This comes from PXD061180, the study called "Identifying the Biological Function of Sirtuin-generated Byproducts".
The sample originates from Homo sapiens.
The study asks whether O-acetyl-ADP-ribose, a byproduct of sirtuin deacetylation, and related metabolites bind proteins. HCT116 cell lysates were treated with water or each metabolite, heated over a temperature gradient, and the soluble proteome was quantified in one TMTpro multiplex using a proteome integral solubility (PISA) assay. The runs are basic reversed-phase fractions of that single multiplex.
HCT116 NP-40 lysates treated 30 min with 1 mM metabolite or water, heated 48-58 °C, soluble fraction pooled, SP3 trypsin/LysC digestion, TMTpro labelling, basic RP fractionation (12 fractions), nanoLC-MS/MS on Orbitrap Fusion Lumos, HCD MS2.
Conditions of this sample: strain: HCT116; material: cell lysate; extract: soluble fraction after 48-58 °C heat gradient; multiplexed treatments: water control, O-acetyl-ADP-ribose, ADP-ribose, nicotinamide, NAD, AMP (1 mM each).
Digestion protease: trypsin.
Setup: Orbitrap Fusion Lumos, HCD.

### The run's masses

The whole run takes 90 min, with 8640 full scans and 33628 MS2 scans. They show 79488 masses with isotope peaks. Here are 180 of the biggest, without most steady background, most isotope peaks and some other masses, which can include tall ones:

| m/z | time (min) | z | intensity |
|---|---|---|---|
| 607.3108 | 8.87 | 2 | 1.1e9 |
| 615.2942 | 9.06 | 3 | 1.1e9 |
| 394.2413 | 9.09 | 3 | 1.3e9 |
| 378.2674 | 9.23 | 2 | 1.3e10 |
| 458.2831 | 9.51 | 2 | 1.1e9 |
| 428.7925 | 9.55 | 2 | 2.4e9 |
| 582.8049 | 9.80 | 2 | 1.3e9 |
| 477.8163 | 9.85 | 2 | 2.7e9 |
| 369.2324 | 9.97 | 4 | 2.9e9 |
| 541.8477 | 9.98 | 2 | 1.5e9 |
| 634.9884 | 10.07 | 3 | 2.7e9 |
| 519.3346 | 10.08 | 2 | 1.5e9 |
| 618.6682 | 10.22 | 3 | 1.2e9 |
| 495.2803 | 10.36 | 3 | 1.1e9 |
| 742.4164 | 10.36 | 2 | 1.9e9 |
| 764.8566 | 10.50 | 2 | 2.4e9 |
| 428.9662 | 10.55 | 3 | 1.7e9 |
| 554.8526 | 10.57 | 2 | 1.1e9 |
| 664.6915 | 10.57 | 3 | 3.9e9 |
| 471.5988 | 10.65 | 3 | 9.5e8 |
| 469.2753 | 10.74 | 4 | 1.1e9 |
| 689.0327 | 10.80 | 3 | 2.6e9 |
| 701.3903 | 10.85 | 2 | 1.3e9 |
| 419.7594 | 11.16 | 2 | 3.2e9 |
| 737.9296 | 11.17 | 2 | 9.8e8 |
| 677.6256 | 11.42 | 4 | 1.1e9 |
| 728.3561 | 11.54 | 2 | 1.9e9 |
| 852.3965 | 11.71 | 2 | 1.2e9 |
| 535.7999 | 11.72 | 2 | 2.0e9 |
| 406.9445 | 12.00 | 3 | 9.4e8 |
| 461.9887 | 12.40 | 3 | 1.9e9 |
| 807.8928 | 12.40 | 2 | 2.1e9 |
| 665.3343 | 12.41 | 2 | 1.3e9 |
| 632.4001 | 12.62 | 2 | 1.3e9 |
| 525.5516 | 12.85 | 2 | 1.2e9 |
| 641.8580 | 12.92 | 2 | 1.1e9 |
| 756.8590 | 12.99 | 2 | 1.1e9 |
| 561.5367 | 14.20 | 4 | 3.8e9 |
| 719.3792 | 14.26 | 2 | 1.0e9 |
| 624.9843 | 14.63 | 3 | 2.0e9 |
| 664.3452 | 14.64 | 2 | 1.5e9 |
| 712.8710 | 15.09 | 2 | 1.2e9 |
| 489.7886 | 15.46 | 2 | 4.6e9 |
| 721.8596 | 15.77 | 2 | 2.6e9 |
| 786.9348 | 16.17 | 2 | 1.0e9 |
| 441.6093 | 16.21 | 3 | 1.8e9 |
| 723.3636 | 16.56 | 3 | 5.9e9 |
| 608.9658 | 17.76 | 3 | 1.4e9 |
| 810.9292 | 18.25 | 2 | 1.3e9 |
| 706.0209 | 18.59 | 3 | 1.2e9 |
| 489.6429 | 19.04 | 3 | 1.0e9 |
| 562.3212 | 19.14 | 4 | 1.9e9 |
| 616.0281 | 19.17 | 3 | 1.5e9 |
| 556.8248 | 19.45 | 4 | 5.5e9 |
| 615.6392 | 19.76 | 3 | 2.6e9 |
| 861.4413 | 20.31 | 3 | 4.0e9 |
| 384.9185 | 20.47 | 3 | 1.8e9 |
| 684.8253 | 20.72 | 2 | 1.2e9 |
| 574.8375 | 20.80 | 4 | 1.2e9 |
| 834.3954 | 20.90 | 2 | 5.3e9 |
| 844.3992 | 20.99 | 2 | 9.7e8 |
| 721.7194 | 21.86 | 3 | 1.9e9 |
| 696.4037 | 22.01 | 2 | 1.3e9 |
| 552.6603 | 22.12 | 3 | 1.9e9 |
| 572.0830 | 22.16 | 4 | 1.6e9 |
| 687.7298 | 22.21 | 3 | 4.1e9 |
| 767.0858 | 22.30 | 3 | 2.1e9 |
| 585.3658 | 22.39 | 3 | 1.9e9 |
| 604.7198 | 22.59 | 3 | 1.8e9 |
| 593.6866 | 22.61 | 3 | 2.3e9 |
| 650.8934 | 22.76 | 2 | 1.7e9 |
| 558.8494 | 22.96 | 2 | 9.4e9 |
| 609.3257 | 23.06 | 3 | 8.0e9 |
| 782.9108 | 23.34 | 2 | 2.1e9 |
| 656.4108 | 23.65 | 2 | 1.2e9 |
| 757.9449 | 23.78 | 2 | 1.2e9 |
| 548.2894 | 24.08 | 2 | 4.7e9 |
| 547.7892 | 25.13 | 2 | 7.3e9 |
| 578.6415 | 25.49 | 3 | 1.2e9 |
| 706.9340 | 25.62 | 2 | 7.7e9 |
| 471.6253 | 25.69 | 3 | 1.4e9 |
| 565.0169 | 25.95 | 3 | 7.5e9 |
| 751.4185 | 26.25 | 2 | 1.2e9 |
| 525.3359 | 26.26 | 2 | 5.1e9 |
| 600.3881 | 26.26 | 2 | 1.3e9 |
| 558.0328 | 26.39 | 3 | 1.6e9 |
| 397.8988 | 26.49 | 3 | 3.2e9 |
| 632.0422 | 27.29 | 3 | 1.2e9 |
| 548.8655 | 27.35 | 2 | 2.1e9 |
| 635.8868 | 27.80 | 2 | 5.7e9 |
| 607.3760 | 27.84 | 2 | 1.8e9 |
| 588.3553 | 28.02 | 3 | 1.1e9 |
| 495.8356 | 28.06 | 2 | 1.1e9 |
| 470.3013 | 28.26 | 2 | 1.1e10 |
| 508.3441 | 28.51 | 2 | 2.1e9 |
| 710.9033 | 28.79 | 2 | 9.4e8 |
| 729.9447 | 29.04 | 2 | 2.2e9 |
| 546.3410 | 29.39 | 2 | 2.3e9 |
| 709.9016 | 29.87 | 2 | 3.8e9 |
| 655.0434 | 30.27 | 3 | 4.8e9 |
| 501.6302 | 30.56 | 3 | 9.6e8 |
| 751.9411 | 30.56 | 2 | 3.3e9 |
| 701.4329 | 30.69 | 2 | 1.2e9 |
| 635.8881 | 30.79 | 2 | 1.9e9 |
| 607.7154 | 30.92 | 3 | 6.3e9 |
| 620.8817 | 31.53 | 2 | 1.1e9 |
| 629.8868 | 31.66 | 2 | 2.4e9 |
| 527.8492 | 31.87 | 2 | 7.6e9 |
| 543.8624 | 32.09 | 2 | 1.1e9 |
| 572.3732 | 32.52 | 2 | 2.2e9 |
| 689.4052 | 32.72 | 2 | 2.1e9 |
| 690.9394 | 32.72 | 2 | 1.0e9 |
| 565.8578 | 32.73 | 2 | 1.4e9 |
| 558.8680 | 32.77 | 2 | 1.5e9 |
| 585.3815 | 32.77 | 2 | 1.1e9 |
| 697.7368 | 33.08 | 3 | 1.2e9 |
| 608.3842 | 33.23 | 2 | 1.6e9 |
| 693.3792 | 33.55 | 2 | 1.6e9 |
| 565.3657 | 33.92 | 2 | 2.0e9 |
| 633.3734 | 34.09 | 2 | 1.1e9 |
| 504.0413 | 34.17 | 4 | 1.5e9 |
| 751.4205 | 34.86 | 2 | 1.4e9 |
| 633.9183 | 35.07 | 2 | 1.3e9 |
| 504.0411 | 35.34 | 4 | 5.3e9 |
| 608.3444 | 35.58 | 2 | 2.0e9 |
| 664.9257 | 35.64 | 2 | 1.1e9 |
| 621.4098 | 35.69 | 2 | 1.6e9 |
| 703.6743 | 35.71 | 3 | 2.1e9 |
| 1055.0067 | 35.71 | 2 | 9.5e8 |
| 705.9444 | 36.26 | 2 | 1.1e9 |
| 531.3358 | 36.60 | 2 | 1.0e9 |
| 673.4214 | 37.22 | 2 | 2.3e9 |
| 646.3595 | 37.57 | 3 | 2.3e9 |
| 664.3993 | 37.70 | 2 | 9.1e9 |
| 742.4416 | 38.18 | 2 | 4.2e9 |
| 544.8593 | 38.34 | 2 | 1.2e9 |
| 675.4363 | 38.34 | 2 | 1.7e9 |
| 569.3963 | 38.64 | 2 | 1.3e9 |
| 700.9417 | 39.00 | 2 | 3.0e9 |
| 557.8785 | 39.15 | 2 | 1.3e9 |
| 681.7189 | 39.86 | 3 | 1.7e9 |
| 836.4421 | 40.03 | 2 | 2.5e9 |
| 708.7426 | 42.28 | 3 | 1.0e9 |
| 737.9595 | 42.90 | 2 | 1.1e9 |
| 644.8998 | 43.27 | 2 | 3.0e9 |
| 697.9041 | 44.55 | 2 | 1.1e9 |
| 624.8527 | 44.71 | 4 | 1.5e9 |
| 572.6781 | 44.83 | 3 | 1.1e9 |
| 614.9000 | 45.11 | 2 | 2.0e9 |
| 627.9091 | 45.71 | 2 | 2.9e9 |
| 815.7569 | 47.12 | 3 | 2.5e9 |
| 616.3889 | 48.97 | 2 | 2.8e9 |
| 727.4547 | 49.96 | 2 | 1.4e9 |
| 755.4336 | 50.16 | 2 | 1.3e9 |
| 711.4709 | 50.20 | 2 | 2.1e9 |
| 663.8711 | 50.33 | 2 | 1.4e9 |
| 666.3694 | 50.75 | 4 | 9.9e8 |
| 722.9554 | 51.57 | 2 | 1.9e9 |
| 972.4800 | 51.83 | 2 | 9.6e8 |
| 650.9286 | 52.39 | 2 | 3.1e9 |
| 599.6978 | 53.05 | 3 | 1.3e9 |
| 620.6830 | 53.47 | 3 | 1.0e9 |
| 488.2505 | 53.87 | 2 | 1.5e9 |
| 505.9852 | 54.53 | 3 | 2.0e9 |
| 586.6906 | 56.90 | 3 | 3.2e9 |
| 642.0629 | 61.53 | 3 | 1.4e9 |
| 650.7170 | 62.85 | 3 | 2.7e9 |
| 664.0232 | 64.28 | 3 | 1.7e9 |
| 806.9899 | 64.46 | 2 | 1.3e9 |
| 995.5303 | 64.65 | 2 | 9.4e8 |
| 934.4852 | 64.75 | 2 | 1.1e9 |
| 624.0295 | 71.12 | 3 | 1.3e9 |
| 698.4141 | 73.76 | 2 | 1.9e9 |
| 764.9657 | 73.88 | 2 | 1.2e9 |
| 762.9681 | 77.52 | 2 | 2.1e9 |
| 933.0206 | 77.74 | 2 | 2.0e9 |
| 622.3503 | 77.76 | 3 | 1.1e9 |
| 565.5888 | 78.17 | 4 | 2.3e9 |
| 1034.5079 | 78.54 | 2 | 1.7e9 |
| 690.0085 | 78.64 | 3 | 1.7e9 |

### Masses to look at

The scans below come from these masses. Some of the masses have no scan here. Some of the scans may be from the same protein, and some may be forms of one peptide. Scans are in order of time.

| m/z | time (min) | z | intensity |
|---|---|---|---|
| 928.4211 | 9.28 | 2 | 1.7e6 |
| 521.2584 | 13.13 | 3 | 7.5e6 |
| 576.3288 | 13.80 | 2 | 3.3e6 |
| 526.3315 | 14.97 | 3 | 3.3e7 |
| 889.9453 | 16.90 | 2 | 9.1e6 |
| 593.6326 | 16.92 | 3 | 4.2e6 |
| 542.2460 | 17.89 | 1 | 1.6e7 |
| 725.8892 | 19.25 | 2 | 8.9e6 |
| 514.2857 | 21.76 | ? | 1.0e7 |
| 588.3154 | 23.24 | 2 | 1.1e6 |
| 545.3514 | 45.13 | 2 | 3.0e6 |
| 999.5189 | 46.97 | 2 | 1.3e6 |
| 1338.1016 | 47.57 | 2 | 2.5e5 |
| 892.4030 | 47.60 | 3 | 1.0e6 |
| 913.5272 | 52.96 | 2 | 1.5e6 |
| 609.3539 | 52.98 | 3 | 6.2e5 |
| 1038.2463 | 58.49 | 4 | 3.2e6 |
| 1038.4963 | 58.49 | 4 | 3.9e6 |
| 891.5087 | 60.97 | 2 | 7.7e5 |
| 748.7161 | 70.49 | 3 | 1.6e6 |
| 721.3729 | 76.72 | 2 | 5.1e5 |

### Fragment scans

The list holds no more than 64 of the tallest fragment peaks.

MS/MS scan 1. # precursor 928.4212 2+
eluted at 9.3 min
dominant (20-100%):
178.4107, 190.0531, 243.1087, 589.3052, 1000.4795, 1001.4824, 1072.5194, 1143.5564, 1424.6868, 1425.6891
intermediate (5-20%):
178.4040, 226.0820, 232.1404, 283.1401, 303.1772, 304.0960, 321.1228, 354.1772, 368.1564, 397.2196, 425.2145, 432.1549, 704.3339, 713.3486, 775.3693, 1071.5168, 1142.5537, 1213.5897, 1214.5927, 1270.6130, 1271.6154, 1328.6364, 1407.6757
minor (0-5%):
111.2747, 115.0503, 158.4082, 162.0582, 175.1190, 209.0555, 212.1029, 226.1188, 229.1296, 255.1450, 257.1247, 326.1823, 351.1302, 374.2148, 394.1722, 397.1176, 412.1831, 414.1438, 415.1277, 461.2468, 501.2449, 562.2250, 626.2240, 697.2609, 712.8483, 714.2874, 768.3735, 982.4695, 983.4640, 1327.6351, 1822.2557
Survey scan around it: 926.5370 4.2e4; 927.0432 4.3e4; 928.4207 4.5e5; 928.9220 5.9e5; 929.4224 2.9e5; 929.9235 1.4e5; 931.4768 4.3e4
Match: [+42.0106]-M[+15.9949]NQPGGAAAPQADGASAAGR (confident)
Source protein: Zinc finger protein 618 (ZNF618, Q5T7W0)
Annotated peaks: {"115.0503": "GG internal", "162.0582": "a1", "175.1190": "y1", "190.0531": "b1", "212.1029": "PGG internal", "226.1188": "QP internal", "232.1404": "y2", "243.1087": "NQ internal", "257.1247": "GGAA internal", "283.1401": "QPG internal", "303.1772": "y3", "304.0960": "b2", "354.1772": "PGGAA internal", "368.1564": "b3-CH4SO", "374.2148": "y4", "412.1831": "PQAD internal", "414.1438": "b3-H2O", "415.1277": "b3-NH3", "425.2145": "PGGAAA internal", "432.1549": "b3", "461.2468": "y5", "589.3052": "y7", "626.2240": "b6-NH3", "697.2609": "b7-NH3", "704.3339": "y8", "712.8483": "y17²⁺", "714.2874": "b7", "775.3693": "y9", "982.4695": "y11-H2O", "1000.4795": "y11", "1001.4824": "y11+i", "1071.5168": "y12", "1142.5537": "y13", "1213.5897": "y14", "1214.5927": "y14+i", "1270.6130": "y15", "1327.6351": "y16", "1424.6868": "y17"}

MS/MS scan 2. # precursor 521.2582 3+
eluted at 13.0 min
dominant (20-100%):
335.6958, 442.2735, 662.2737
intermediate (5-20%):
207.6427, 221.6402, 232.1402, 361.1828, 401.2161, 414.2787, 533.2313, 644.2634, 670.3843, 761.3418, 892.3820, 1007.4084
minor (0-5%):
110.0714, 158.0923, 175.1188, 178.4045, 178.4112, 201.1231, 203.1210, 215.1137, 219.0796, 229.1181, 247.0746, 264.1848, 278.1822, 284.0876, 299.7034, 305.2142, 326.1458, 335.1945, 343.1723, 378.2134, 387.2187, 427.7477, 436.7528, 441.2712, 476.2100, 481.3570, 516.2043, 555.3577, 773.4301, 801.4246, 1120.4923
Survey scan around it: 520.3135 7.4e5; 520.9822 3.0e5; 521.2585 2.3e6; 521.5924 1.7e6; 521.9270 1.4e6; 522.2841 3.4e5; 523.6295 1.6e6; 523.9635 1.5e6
Match: [+304.2071]-HIDMVEGDEGR (confident)
Source protein: Hexokinase-2 (HK2, P52789)
Annotated peaks: {"110.0714": "imm(H)", "158.0923": "y1-NH3", "175.1188": "y1", "201.1231": "ID-CO internal", "215.1137": "y2-NH3", "219.0796": "DM-CO internal", "221.6402": "b1²⁺", "229.1181": "ID internal", "232.1402": "y2", "247.0746": "DM internal", "278.1822": "b2²⁺", "305.2142": "tag ion", "335.6958": "b3²⁺", "343.1723": "y3-H2O", "361.1828": "y3", "401.2161": "b4²⁺", "414.2787": "a1", "442.2735": "b1", "476.2100": "y4", "516.2043": "y5-NH3", "533.2313": "y5", "555.3577": "b2", "644.2634": "y6-H2O", "662.2737": "y6", "670.3843": "b3", "761.3418": "y7", "773.4301": "a4", "801.4246": "b4", "892.3820": "y8", "1007.4084": "y9", "1120.4923": "y10"}

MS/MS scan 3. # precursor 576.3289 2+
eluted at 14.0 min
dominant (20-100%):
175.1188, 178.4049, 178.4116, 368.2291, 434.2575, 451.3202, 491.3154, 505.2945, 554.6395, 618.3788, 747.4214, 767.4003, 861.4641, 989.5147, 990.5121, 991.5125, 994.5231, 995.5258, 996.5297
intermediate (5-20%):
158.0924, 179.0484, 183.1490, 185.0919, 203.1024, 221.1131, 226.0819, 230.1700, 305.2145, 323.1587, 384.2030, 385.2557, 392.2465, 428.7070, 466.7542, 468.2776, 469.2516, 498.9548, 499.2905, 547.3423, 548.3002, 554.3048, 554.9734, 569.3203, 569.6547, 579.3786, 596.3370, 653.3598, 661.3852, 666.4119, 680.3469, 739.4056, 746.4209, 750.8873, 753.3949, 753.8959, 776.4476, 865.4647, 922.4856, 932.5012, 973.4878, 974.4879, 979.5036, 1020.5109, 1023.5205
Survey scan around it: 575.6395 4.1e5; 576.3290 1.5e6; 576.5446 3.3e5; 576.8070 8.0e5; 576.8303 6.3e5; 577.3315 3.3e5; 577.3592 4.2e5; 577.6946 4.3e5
Match: [+304.2071]-YQGNPLR (fairly confident)
Source protein: Attractin (ATRN, O75882)
Annotated peaks: {"158.0924": "y1-NH3", "175.1188": "y1", "305.2145": "tag ion", "368.2291": "y3-NH3", "385.2557": "y3", "468.2776": "b1", "596.3370": "b2", "653.3598": "b3", "739.4056": "a4", "767.4003": "b4"}

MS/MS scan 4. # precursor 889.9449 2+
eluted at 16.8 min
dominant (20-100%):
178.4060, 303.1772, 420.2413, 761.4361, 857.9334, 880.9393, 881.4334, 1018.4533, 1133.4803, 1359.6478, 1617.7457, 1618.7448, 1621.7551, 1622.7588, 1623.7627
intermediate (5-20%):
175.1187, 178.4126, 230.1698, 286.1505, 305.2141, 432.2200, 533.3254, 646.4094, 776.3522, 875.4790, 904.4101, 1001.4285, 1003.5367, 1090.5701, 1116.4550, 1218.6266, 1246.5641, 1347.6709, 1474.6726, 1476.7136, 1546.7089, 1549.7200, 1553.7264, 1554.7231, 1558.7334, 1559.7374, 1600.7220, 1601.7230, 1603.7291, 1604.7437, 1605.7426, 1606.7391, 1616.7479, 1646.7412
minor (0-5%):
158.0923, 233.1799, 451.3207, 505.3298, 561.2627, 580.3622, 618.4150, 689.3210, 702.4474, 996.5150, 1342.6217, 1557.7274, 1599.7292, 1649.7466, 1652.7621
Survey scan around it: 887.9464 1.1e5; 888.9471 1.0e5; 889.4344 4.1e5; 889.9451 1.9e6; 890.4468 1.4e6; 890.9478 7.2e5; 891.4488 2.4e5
Match: [+304.2071]-DLLDNQSQEEQR (confident)
Source protein: Eukaryotic translation initiation factor 4 gamma 3 (EIF4G3, O43432)
Annotated peaks: {"158.0923": "y1-NH3", "175.1187": "y1", "286.1505": "y2-NH3", "303.1772": "y2", "305.2141": "tag ion", "420.2413": "b1", "432.2200": "y3", "505.3298": "a2", "533.3254": "b2", "561.2627": "y4", "618.4150": "a3", "646.4094": "b3", "689.3210": "y5", "761.4361": "b4", "776.3522": "y6", "875.4790": "b5", "880.9393": "prec-H2O²⁺", "881.4334": "prec-NH3²⁺", "904.4101": "y7", "1001.4285": "y8-NH3", "1003.5367": "b6", "1018.4533": "y8", "1090.5701": "b7", "1116.4550": "y9-NH3", "1133.4803": "y9", "1218.6266": "b8", "1246.5641": "y10", "1342.6217": "y11-NH3", "1347.6709": "b9", "1359.6478": "y11", "1476.7136": "b10"}

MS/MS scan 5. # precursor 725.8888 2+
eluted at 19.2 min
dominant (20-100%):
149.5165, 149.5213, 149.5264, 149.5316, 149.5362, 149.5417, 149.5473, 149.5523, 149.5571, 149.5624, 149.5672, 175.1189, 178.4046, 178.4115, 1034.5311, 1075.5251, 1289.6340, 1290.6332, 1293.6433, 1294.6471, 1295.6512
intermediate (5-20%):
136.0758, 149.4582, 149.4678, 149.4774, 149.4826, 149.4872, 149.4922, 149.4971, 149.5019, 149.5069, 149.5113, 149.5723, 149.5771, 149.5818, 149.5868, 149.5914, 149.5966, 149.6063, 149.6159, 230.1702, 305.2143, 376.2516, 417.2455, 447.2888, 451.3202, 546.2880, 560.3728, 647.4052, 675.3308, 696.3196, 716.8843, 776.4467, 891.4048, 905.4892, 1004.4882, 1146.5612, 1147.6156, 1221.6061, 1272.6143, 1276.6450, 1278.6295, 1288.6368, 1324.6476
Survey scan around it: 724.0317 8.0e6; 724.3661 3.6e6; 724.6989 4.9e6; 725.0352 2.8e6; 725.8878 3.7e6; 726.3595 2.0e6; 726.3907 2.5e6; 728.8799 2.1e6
Match: [+304.2071]-AALSEEELER (confident)
Source protein: Eukaryotic translation initiation factor 4 gamma 3 (EIF4G3, O43432)
Annotated peaks: {"175.1189": "y1", "305.2143": "tag ion", "376.2516": "b1", "417.2455": "y3", "447.2888": "b2", "546.2880": "y4", "560.3728": "b3", "647.4052": "b4", "675.3308": "y5", "716.8843": "prec-H2O²⁺", "776.4467": "b5", "891.4048": "y7", "905.4892": "b6", "1004.4882": "y8", "1034.5311": "b7", "1075.5251": "y9", "1147.6156": "b8"}

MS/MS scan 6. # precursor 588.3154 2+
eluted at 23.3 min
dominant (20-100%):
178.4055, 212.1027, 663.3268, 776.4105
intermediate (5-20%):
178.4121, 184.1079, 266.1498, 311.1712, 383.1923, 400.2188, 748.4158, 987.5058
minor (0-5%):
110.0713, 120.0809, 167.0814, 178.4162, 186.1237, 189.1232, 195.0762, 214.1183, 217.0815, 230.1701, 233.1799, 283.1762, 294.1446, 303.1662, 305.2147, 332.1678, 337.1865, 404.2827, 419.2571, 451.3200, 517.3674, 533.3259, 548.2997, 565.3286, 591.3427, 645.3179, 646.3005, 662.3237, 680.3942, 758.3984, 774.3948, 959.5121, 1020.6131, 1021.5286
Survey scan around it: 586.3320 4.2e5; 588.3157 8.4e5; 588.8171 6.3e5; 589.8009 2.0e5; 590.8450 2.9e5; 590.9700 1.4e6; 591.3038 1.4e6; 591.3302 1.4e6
Match: [+304.2071]-NEDIPNVA (confident)
Source protein: Sodium/potassium-transporting ATPase subunit beta-3 (ATP1B3, P54709)
Annotated peaks: {"184.1079": "PN-CO internal", "186.1237": "NV-CO internal", "189.1232": "y2", "212.1027": "PN internal", "214.1183": "NV internal", "303.1662": "y3", "305.2147": "tag ion", "311.1712": "PNV internal", "383.1923": "y4-NH3", "400.2188": "y4", "419.2571": "b1", "548.2997": "b2", "645.3179": "b3-H2O", "646.3005": "b3-NH3", "663.3268": "b3", "748.4158": "a4", "758.3984": "b4-H2O", "776.4105": "b4", "959.5121": "a6", "987.5058": "b6"}

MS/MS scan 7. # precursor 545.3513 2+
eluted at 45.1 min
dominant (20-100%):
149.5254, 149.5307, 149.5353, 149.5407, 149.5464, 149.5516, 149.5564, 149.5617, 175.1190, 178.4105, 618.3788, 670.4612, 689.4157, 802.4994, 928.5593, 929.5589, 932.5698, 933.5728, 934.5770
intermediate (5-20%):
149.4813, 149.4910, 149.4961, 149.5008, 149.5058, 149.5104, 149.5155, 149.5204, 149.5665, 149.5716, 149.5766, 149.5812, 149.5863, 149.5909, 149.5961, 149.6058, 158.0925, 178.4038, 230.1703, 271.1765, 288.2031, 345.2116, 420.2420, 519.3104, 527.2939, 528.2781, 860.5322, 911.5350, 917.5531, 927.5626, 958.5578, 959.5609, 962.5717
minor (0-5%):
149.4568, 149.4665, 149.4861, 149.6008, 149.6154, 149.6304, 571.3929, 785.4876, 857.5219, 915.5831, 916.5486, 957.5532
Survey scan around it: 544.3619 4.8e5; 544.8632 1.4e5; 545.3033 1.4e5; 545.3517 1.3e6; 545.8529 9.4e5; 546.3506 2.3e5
Match: [+304.2071]-DVVALIR (fairly confident) / [+304.2071]-DVVALLR (doubtful)
These differ only by I and L, which have the same mass.
Source protein: Hexokinase-2 (HK2, P52789) (or a close relative)
Annotated peaks under the best match: {"158.0925": "y1-NH3", "175.1190": "y1", "271.1765": "y2-NH3", "288.2031": "y2", "420.2420": "b1", "519.3104": "b2", "571.3929": "y5", "618.3788": "b3", "670.4612": "y6", "689.4157": "b4", "802.4994": "b5", "915.5831": "b6"}

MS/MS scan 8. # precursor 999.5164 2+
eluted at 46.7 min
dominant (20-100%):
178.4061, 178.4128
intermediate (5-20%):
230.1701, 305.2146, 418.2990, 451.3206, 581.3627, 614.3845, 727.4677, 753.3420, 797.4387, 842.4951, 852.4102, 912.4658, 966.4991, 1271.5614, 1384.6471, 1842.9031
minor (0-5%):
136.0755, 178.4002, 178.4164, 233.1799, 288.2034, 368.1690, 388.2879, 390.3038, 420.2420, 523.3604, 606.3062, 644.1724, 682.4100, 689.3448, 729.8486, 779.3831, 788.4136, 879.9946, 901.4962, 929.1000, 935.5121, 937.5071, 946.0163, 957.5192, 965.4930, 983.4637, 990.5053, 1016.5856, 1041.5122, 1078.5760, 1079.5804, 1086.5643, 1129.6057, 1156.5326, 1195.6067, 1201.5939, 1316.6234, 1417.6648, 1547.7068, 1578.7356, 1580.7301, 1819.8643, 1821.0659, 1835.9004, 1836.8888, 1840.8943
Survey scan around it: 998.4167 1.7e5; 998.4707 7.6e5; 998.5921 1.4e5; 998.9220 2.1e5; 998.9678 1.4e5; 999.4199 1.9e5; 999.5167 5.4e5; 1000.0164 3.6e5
Match: [+304.2071]-LYTDDEDDIYK[+304.2071] (confident)
Source protein: Secretogranin-2 (SCG2, P13521)
Annotated peaks: {"136.0755": "imm(Y)", "305.2146": "tag ion", "390.3038": "a1", "418.2990": "b1", "451.3206": "y1", "581.3627": "b2", "614.3845": "y2", "682.4100": "b3", "727.4677": "y3", "797.4387": "b4", "842.4951": "y4", "912.4658": "b5", "957.5192": "y5", "990.5053": "prec-H2O²⁺", "1041.5122": "b6", "1086.5643": "y6", "1156.5326": "b7", "1201.5939": "y7", "1271.5614": "b8", "1316.6234": "y8", "1384.6471": "b9", "1417.6648": "y9", "1547.7068": "b10", "1580.7301": "y10"}

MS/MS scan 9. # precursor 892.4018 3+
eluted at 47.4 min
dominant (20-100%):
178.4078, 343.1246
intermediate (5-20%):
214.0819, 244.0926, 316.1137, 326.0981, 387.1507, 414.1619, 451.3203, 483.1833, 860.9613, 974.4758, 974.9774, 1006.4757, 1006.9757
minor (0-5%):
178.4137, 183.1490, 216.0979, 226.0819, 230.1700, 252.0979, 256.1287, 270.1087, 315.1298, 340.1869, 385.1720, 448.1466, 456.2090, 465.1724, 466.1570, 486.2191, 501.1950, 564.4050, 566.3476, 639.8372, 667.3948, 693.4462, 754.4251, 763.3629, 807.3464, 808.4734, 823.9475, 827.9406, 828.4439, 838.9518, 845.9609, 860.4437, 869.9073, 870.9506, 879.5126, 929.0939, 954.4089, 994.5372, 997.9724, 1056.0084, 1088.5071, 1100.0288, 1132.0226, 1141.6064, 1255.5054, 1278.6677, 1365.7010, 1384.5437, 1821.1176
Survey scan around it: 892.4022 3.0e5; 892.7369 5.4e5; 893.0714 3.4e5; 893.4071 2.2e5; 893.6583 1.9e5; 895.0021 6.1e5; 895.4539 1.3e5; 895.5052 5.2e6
Match: [+42.0106]-GNEASYPLEM[+15.9949]C[+57.0215]SHFDADEIK[+304.2071] (confident)
Source protein: Calcineurin subunit B type 1 (PPP3R1, P63098)
Annotated peaks: {"214.0819": "b2", "315.1298": "a3", "316.1137": "ADE internal", "326.0981": "b3-NH3", "340.1869": "PLE internal", "343.1246": "b3", "414.1619": "b4", "451.3203": "y1", "483.1833": "b5-H2O", "501.1950": "b5", "564.4050": "y2", "639.8372": "y8²⁺", "693.4462": "y3", "763.3629": "y10²⁺", "808.4734": "y4", "879.5126": "y5", "974.4758": "y14-CH4SO²⁺", "974.9774": "y14-CH4SO²⁺+i", "994.5372": "y6", "1006.4757": "y14²⁺", "1006.9757": "y14²⁺+i", "1141.6064": "y7", "1278.6677": "y8", "1365.7010": "y9"}

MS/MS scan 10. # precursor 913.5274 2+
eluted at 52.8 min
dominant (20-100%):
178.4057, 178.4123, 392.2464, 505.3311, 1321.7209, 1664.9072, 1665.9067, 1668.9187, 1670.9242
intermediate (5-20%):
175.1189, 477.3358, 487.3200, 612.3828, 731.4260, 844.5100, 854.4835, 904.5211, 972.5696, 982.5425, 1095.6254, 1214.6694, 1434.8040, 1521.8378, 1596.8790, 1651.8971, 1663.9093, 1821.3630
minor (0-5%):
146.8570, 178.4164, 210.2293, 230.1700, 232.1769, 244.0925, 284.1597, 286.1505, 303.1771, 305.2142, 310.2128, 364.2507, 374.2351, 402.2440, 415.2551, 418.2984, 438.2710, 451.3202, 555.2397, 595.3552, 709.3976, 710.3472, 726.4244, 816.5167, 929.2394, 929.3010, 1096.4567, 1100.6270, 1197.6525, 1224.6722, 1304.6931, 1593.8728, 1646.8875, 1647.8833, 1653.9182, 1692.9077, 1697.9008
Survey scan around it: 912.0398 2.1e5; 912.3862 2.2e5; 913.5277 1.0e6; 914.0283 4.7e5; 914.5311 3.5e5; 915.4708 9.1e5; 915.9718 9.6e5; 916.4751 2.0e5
Match: [+304.2071]-SLPELQQNPLVQR (confident)
Source protein: Calcineurin subunit B type 1 (PPP3R1, P63098)
Annotated peaks: {"175.1189": "y1", "286.1505": "y2-NH3", "303.1771": "y2", "305.2142": "tag ion", "310.2128": "PLV internal", "364.2507": "a1", "392.2464": "b1", "402.2440": "y3", "438.2710": "PLVQ internal", "477.3358": "a2", "487.3200": "b2-H2O", "505.3311": "b2", "595.3552": "y5-NH3", "612.3828": "y5", "709.3976": "y6-NH3", "710.3472": "PELQQN internal", "726.4244": "y6", "731.4260": "b4", "816.5167": "a5", "844.5100": "b5", "854.4835": "y7", "904.5211": "prec-H2O²⁺", "972.5696": "b6", "982.5425": "y8", "1095.6254": "y9", "1100.6270": "b7", "1197.6525": "b8-NH3", "1214.6694": "b8", "1224.6722": "y10", "1304.6931": "y11-NH3", "1321.7209": "y11", "1434.8040": "y12"}

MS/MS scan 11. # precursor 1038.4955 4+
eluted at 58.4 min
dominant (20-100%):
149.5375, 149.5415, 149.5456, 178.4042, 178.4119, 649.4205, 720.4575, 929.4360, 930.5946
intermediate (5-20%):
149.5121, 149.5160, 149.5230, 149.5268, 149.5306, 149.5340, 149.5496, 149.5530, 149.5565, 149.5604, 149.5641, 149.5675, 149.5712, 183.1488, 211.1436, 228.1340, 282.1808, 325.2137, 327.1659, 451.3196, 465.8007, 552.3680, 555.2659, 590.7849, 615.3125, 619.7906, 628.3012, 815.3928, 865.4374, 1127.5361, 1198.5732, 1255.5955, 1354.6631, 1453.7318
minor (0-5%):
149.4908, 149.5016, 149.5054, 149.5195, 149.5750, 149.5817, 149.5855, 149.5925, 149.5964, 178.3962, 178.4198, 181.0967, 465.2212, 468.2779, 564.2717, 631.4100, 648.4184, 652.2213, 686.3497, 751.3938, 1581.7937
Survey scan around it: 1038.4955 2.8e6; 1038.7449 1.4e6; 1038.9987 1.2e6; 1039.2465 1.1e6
Match: [+304.2071]-YM[+15.9949]AENPTAGVVQEEEEDNLEYDSDGNPIAPTK[+304.2071] as its M+1 isotope (fairly confident)
Source protein: ATP-dependent RNA helicase DDX42 (DDX42, Q86XP3)
Annotated peaks: {"183.1488": "PI-CO internal", "211.1436": "PI internal", "228.1340": "VQ internal", "282.1808": "PIA internal", "325.2137": "y3²⁺", "327.1659": "PTAG internal", "451.3196": "y1", "465.8007": "y6²⁺", "468.2779": "b1", "552.3680": "y2", "615.3125": "b2", "631.4100": "y3-H2O", "649.4205": "y3", "686.3497": "b3", "720.4575": "y4", "751.3938": "b4-CH4SO", "815.3928": "b4", "865.4374": "b5-CH4SO", "929.4360": "b5", "930.5946": "y6", "1127.5361": "b7", "1198.5732": "b8", "1255.5955": "b9", "1354.6631": "b10", "1453.7318": "b11", "1581.7937": "b12"}

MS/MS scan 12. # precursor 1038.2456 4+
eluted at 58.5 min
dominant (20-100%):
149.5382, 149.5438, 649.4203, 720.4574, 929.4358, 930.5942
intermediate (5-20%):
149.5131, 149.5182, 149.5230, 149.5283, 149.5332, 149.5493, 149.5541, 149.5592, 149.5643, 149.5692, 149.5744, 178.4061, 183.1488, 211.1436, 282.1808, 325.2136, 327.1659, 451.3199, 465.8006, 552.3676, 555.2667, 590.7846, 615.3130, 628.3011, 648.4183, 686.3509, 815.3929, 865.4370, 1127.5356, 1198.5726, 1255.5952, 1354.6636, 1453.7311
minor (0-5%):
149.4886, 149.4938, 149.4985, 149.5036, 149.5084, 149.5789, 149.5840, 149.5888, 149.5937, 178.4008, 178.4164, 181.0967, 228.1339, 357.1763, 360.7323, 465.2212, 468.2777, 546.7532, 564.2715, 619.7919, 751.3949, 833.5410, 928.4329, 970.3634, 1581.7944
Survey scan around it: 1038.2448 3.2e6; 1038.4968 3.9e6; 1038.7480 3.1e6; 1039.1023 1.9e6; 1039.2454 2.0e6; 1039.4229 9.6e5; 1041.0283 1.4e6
Match: [+304.2071]-YM[+15.9949]AENPTAGVVQEEEEDNLEYDSDGNPIAPTK[+304.2071] (confident)
Source protein: ATP-dependent RNA helicase DDX42 (DDX42, Q86XP3)
Annotated peaks: {"183.1488": "PI-CO internal", "211.1436": "PI internal", "228.1339": "VQ internal", "282.1808": "PIA internal", "325.2136": "y3²⁺", "327.1659": "PTAG internal", "357.1763": "VQE internal", "360.7323": "y4²⁺", "451.3199": "y1", "465.8006": "y6²⁺", "468.2777": "b1", "552.3676": "y2", "615.3130": "b2", "649.4203": "y3", "686.3509": "b3", "720.4574": "y4", "751.3949": "b4-CH4SO", "815.3929": "b4", "833.5410": "y5", "865.4370": "b5-CH4SO", "929.4358": "b5", "930.5942": "y6", "1127.5356": "b7", "1198.5726": "b8", "1255.5952": "b9", "1354.6636": "b10", "1453.7311": "b11", "1581.7944": "b12"}

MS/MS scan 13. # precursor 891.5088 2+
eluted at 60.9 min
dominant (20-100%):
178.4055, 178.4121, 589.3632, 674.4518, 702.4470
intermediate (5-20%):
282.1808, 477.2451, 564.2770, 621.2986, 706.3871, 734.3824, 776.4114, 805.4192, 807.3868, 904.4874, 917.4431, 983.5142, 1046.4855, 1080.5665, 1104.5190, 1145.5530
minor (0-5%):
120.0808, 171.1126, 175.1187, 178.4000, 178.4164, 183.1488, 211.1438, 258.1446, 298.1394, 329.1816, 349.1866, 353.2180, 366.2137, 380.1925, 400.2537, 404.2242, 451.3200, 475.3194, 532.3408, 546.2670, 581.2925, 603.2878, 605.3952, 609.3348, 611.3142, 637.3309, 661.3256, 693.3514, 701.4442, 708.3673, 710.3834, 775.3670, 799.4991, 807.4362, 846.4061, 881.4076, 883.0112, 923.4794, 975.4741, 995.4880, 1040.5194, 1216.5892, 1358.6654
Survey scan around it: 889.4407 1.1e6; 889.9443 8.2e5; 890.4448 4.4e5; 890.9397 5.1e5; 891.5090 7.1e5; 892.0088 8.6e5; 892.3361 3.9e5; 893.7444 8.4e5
Match: [+304.2071]-GLGGIPPPGQSGLAVAS (leaning)
Source protein: Attractin (ATRN, O75882), if the peptide is right
Annotated peaks: {"258.1446": "y3-H2O", "329.1816": "y4-H2O", "349.1866": "PPPG internal", "380.1925": "PPGQ internal", "475.3194": "b2", "477.2451": "PPPGQ internal", "532.3408": "b3", "564.2770": "PPPGQS internal", "589.3632": "b4", "674.4518": "a5", "702.4470": "b5", "799.4991": "b6", "983.5142": "y11", "1080.5665": "y12"}

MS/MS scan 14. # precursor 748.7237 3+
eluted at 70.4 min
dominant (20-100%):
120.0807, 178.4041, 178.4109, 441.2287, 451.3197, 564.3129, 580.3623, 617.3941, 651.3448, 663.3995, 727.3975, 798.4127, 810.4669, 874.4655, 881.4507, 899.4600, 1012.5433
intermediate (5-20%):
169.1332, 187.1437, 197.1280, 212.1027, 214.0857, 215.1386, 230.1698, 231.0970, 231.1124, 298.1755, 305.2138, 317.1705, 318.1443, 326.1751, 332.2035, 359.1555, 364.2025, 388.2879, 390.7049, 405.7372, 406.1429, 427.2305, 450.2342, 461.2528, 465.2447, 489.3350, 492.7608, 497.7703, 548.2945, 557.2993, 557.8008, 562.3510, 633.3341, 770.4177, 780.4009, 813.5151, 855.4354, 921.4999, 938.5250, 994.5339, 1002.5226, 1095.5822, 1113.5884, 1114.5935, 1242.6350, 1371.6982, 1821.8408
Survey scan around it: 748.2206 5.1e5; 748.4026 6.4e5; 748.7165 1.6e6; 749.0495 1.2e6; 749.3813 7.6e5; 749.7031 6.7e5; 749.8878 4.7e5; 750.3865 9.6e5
Match: [+304.2071]-C[+57.0215]VSFTLTEQFM[+15.9949]EK[+304.2071] (confident)
Source protein: Claudin domain-containing protein 1 (CLDND1, Q9NY35)
Annotated peaks: {"120.0807": "imm(F)", "187.1437": "TL-CO internal", "197.1280": "TL-H2O internal", "215.1386": "TL internal", "231.0970": "TE internal", "305.2138": "tag ion", "332.2035": "y3-CH4SO²⁺", "359.1555": "TEQ internal", "364.2025": "y3²⁺", "451.3197": "y1", "465.2447": "b1", "492.7608": "y5-H2O²⁺", "562.3510": "y2-H2O", "564.3129": "b2", "580.3623": "y2", "633.3341": "b3-H2O", "651.3448": "b3", "663.3995": "y3-CH4SO", "727.3975": "y3", "770.4177": "a4", "780.4009": "b4-H2O", "798.4127": "b4", "810.4669": "y4-CH4SO", "874.4655": "y4", "881.4507": "b5-H2O", "899.4600": "b5", "938.5250": "y5-CH4SO", "994.5339": "b6-H2O", "1002.5226": "y5", "1012.5433": "b6", "1095.5822": "b7-H2O", "1113.5884": "b7", "1114.5935": "b7+i", "1242.6350": "b8"}

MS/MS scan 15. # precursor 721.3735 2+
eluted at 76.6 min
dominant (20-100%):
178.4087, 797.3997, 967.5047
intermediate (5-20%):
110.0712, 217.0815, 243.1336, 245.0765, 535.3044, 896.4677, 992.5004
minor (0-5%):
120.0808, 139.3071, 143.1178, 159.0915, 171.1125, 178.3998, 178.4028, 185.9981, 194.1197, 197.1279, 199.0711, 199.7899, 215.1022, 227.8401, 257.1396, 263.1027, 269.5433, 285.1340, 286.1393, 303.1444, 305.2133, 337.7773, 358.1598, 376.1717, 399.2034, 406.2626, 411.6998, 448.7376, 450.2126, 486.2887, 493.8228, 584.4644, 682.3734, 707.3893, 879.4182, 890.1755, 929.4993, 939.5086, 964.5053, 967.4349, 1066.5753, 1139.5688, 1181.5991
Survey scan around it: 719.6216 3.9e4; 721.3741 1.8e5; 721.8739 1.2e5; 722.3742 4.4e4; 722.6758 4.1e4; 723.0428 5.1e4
Match: [+304.2071]-TEFDVAVDEL (confident)
Source protein: Hexokinase-2 (HK2, P52789)
Annotated peaks: {"120.0808": "imm(F)", "243.1336": "y2-H2O", "286.1393": "DVA internal", "305.2133": "tag ion", "358.1598": "y3-H2O", "376.1717": "y3", "406.2626": "b1", "535.3044": "b2", "682.3734": "b3", "797.3997": "b4", "896.4677": "b5", "939.5086": "a6", "967.5047": "b6", "1066.5753": "b7", "1181.5991": "b8"}

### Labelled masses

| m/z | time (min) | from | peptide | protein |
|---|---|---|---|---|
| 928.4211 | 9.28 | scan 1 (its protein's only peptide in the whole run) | [+42.0106]-M[+15.9949]NQPGGAAAPQADGASAAGR | ZNF618 (rests on one peptide) |
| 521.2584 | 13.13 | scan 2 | [+304.2071]-HIDMVEGDEGR | HK2 |
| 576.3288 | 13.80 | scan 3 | [+304.2071]-YQGNPLR | ATRN |
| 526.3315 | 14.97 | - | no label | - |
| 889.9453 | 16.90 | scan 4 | [+304.2071]-DLLDNQSQEEQR | EIF4G3 |
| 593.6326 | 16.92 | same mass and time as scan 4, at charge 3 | [+304.2071]-DLLDNQSQEEQR | EIF4G3 |
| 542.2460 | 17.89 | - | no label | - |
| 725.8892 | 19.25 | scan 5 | [+304.2071]-AALSEEELER | EIF4G3 |
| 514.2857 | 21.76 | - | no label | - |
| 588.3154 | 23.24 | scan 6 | [+304.2071]-NEDIPNVA | ATP1B3 |
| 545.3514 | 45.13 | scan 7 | [+304.2071]-DVVALIR | HK2 (or a close relative) |
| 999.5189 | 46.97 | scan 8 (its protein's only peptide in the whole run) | [+304.2071]-LYTDDEDDIYK[+304.2071] | SCG2 (rests on one peptide) |
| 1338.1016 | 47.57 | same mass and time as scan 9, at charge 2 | [+42.0106]-GNEASYPLEM[+15.9949]C[+57.0215]SHFDADEIK[+304.2071] | PPP3R1 |
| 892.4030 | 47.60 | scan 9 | [+42.0106]-GNEASYPLEM[+15.9949]C[+57.0215]SHFDADEIK[+304.2071] | PPP3R1 |
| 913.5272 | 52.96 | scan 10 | [+304.2071]-SLPELQQNPLVQR | PPP3R1 |
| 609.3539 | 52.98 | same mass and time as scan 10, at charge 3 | [+304.2071]-SLPELQQNPLVQR | PPP3R1 |
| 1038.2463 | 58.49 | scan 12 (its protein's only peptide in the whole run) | [+304.2071]-YM[+15.9949]AENPTAGVVQEEEEDNLEYDSDGNPIAPTK[+304.2071] | DDX42 (rests on one peptide) |
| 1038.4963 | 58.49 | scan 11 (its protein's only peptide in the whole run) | [+304.2071]-YM[+15.9949]AENPTAGVVQEEEEDNLEYDSDGNPIAPTK[+304.2071] as its M+1 isotope | DDX42 (rests on one peptide) |
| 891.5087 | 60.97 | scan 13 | [+304.2071]-GLGGIPPPGQSGLAVAS (uncertain) | ATRN, if the peptide is right |
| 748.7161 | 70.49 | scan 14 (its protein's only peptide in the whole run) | [+304.2071]-C[+57.0215]VSFTLTEQFM[+15.9949]EK[+304.2071] | CLDND1 (rests on one peptide) |
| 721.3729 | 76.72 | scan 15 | [+304.2071]-TEFDVAVDEL | HK2 |

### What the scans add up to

- Scans 2, 7 and 15: 3 peptides of Hexokinase-2 (HK2, P52789). These scans cover residues 184-190, 244-254 and 723-732 of its 917 residues. 1 of the peptides could also come from a close relative.
- Scans 4 and 5: 2 peptides of Eukaryotic translation initiation factor 4 gamma 3 (EIF4G3, O43432). These scans cover residues 1159-1170 and 1215-1224 of its 1585 residues.
- Scans 9 and 10: 2 peptides of Calcineurin subunit B type 1 (PPP3R1, P63098). These scans cover residues 2-21 and 45-57 of its 170 residues.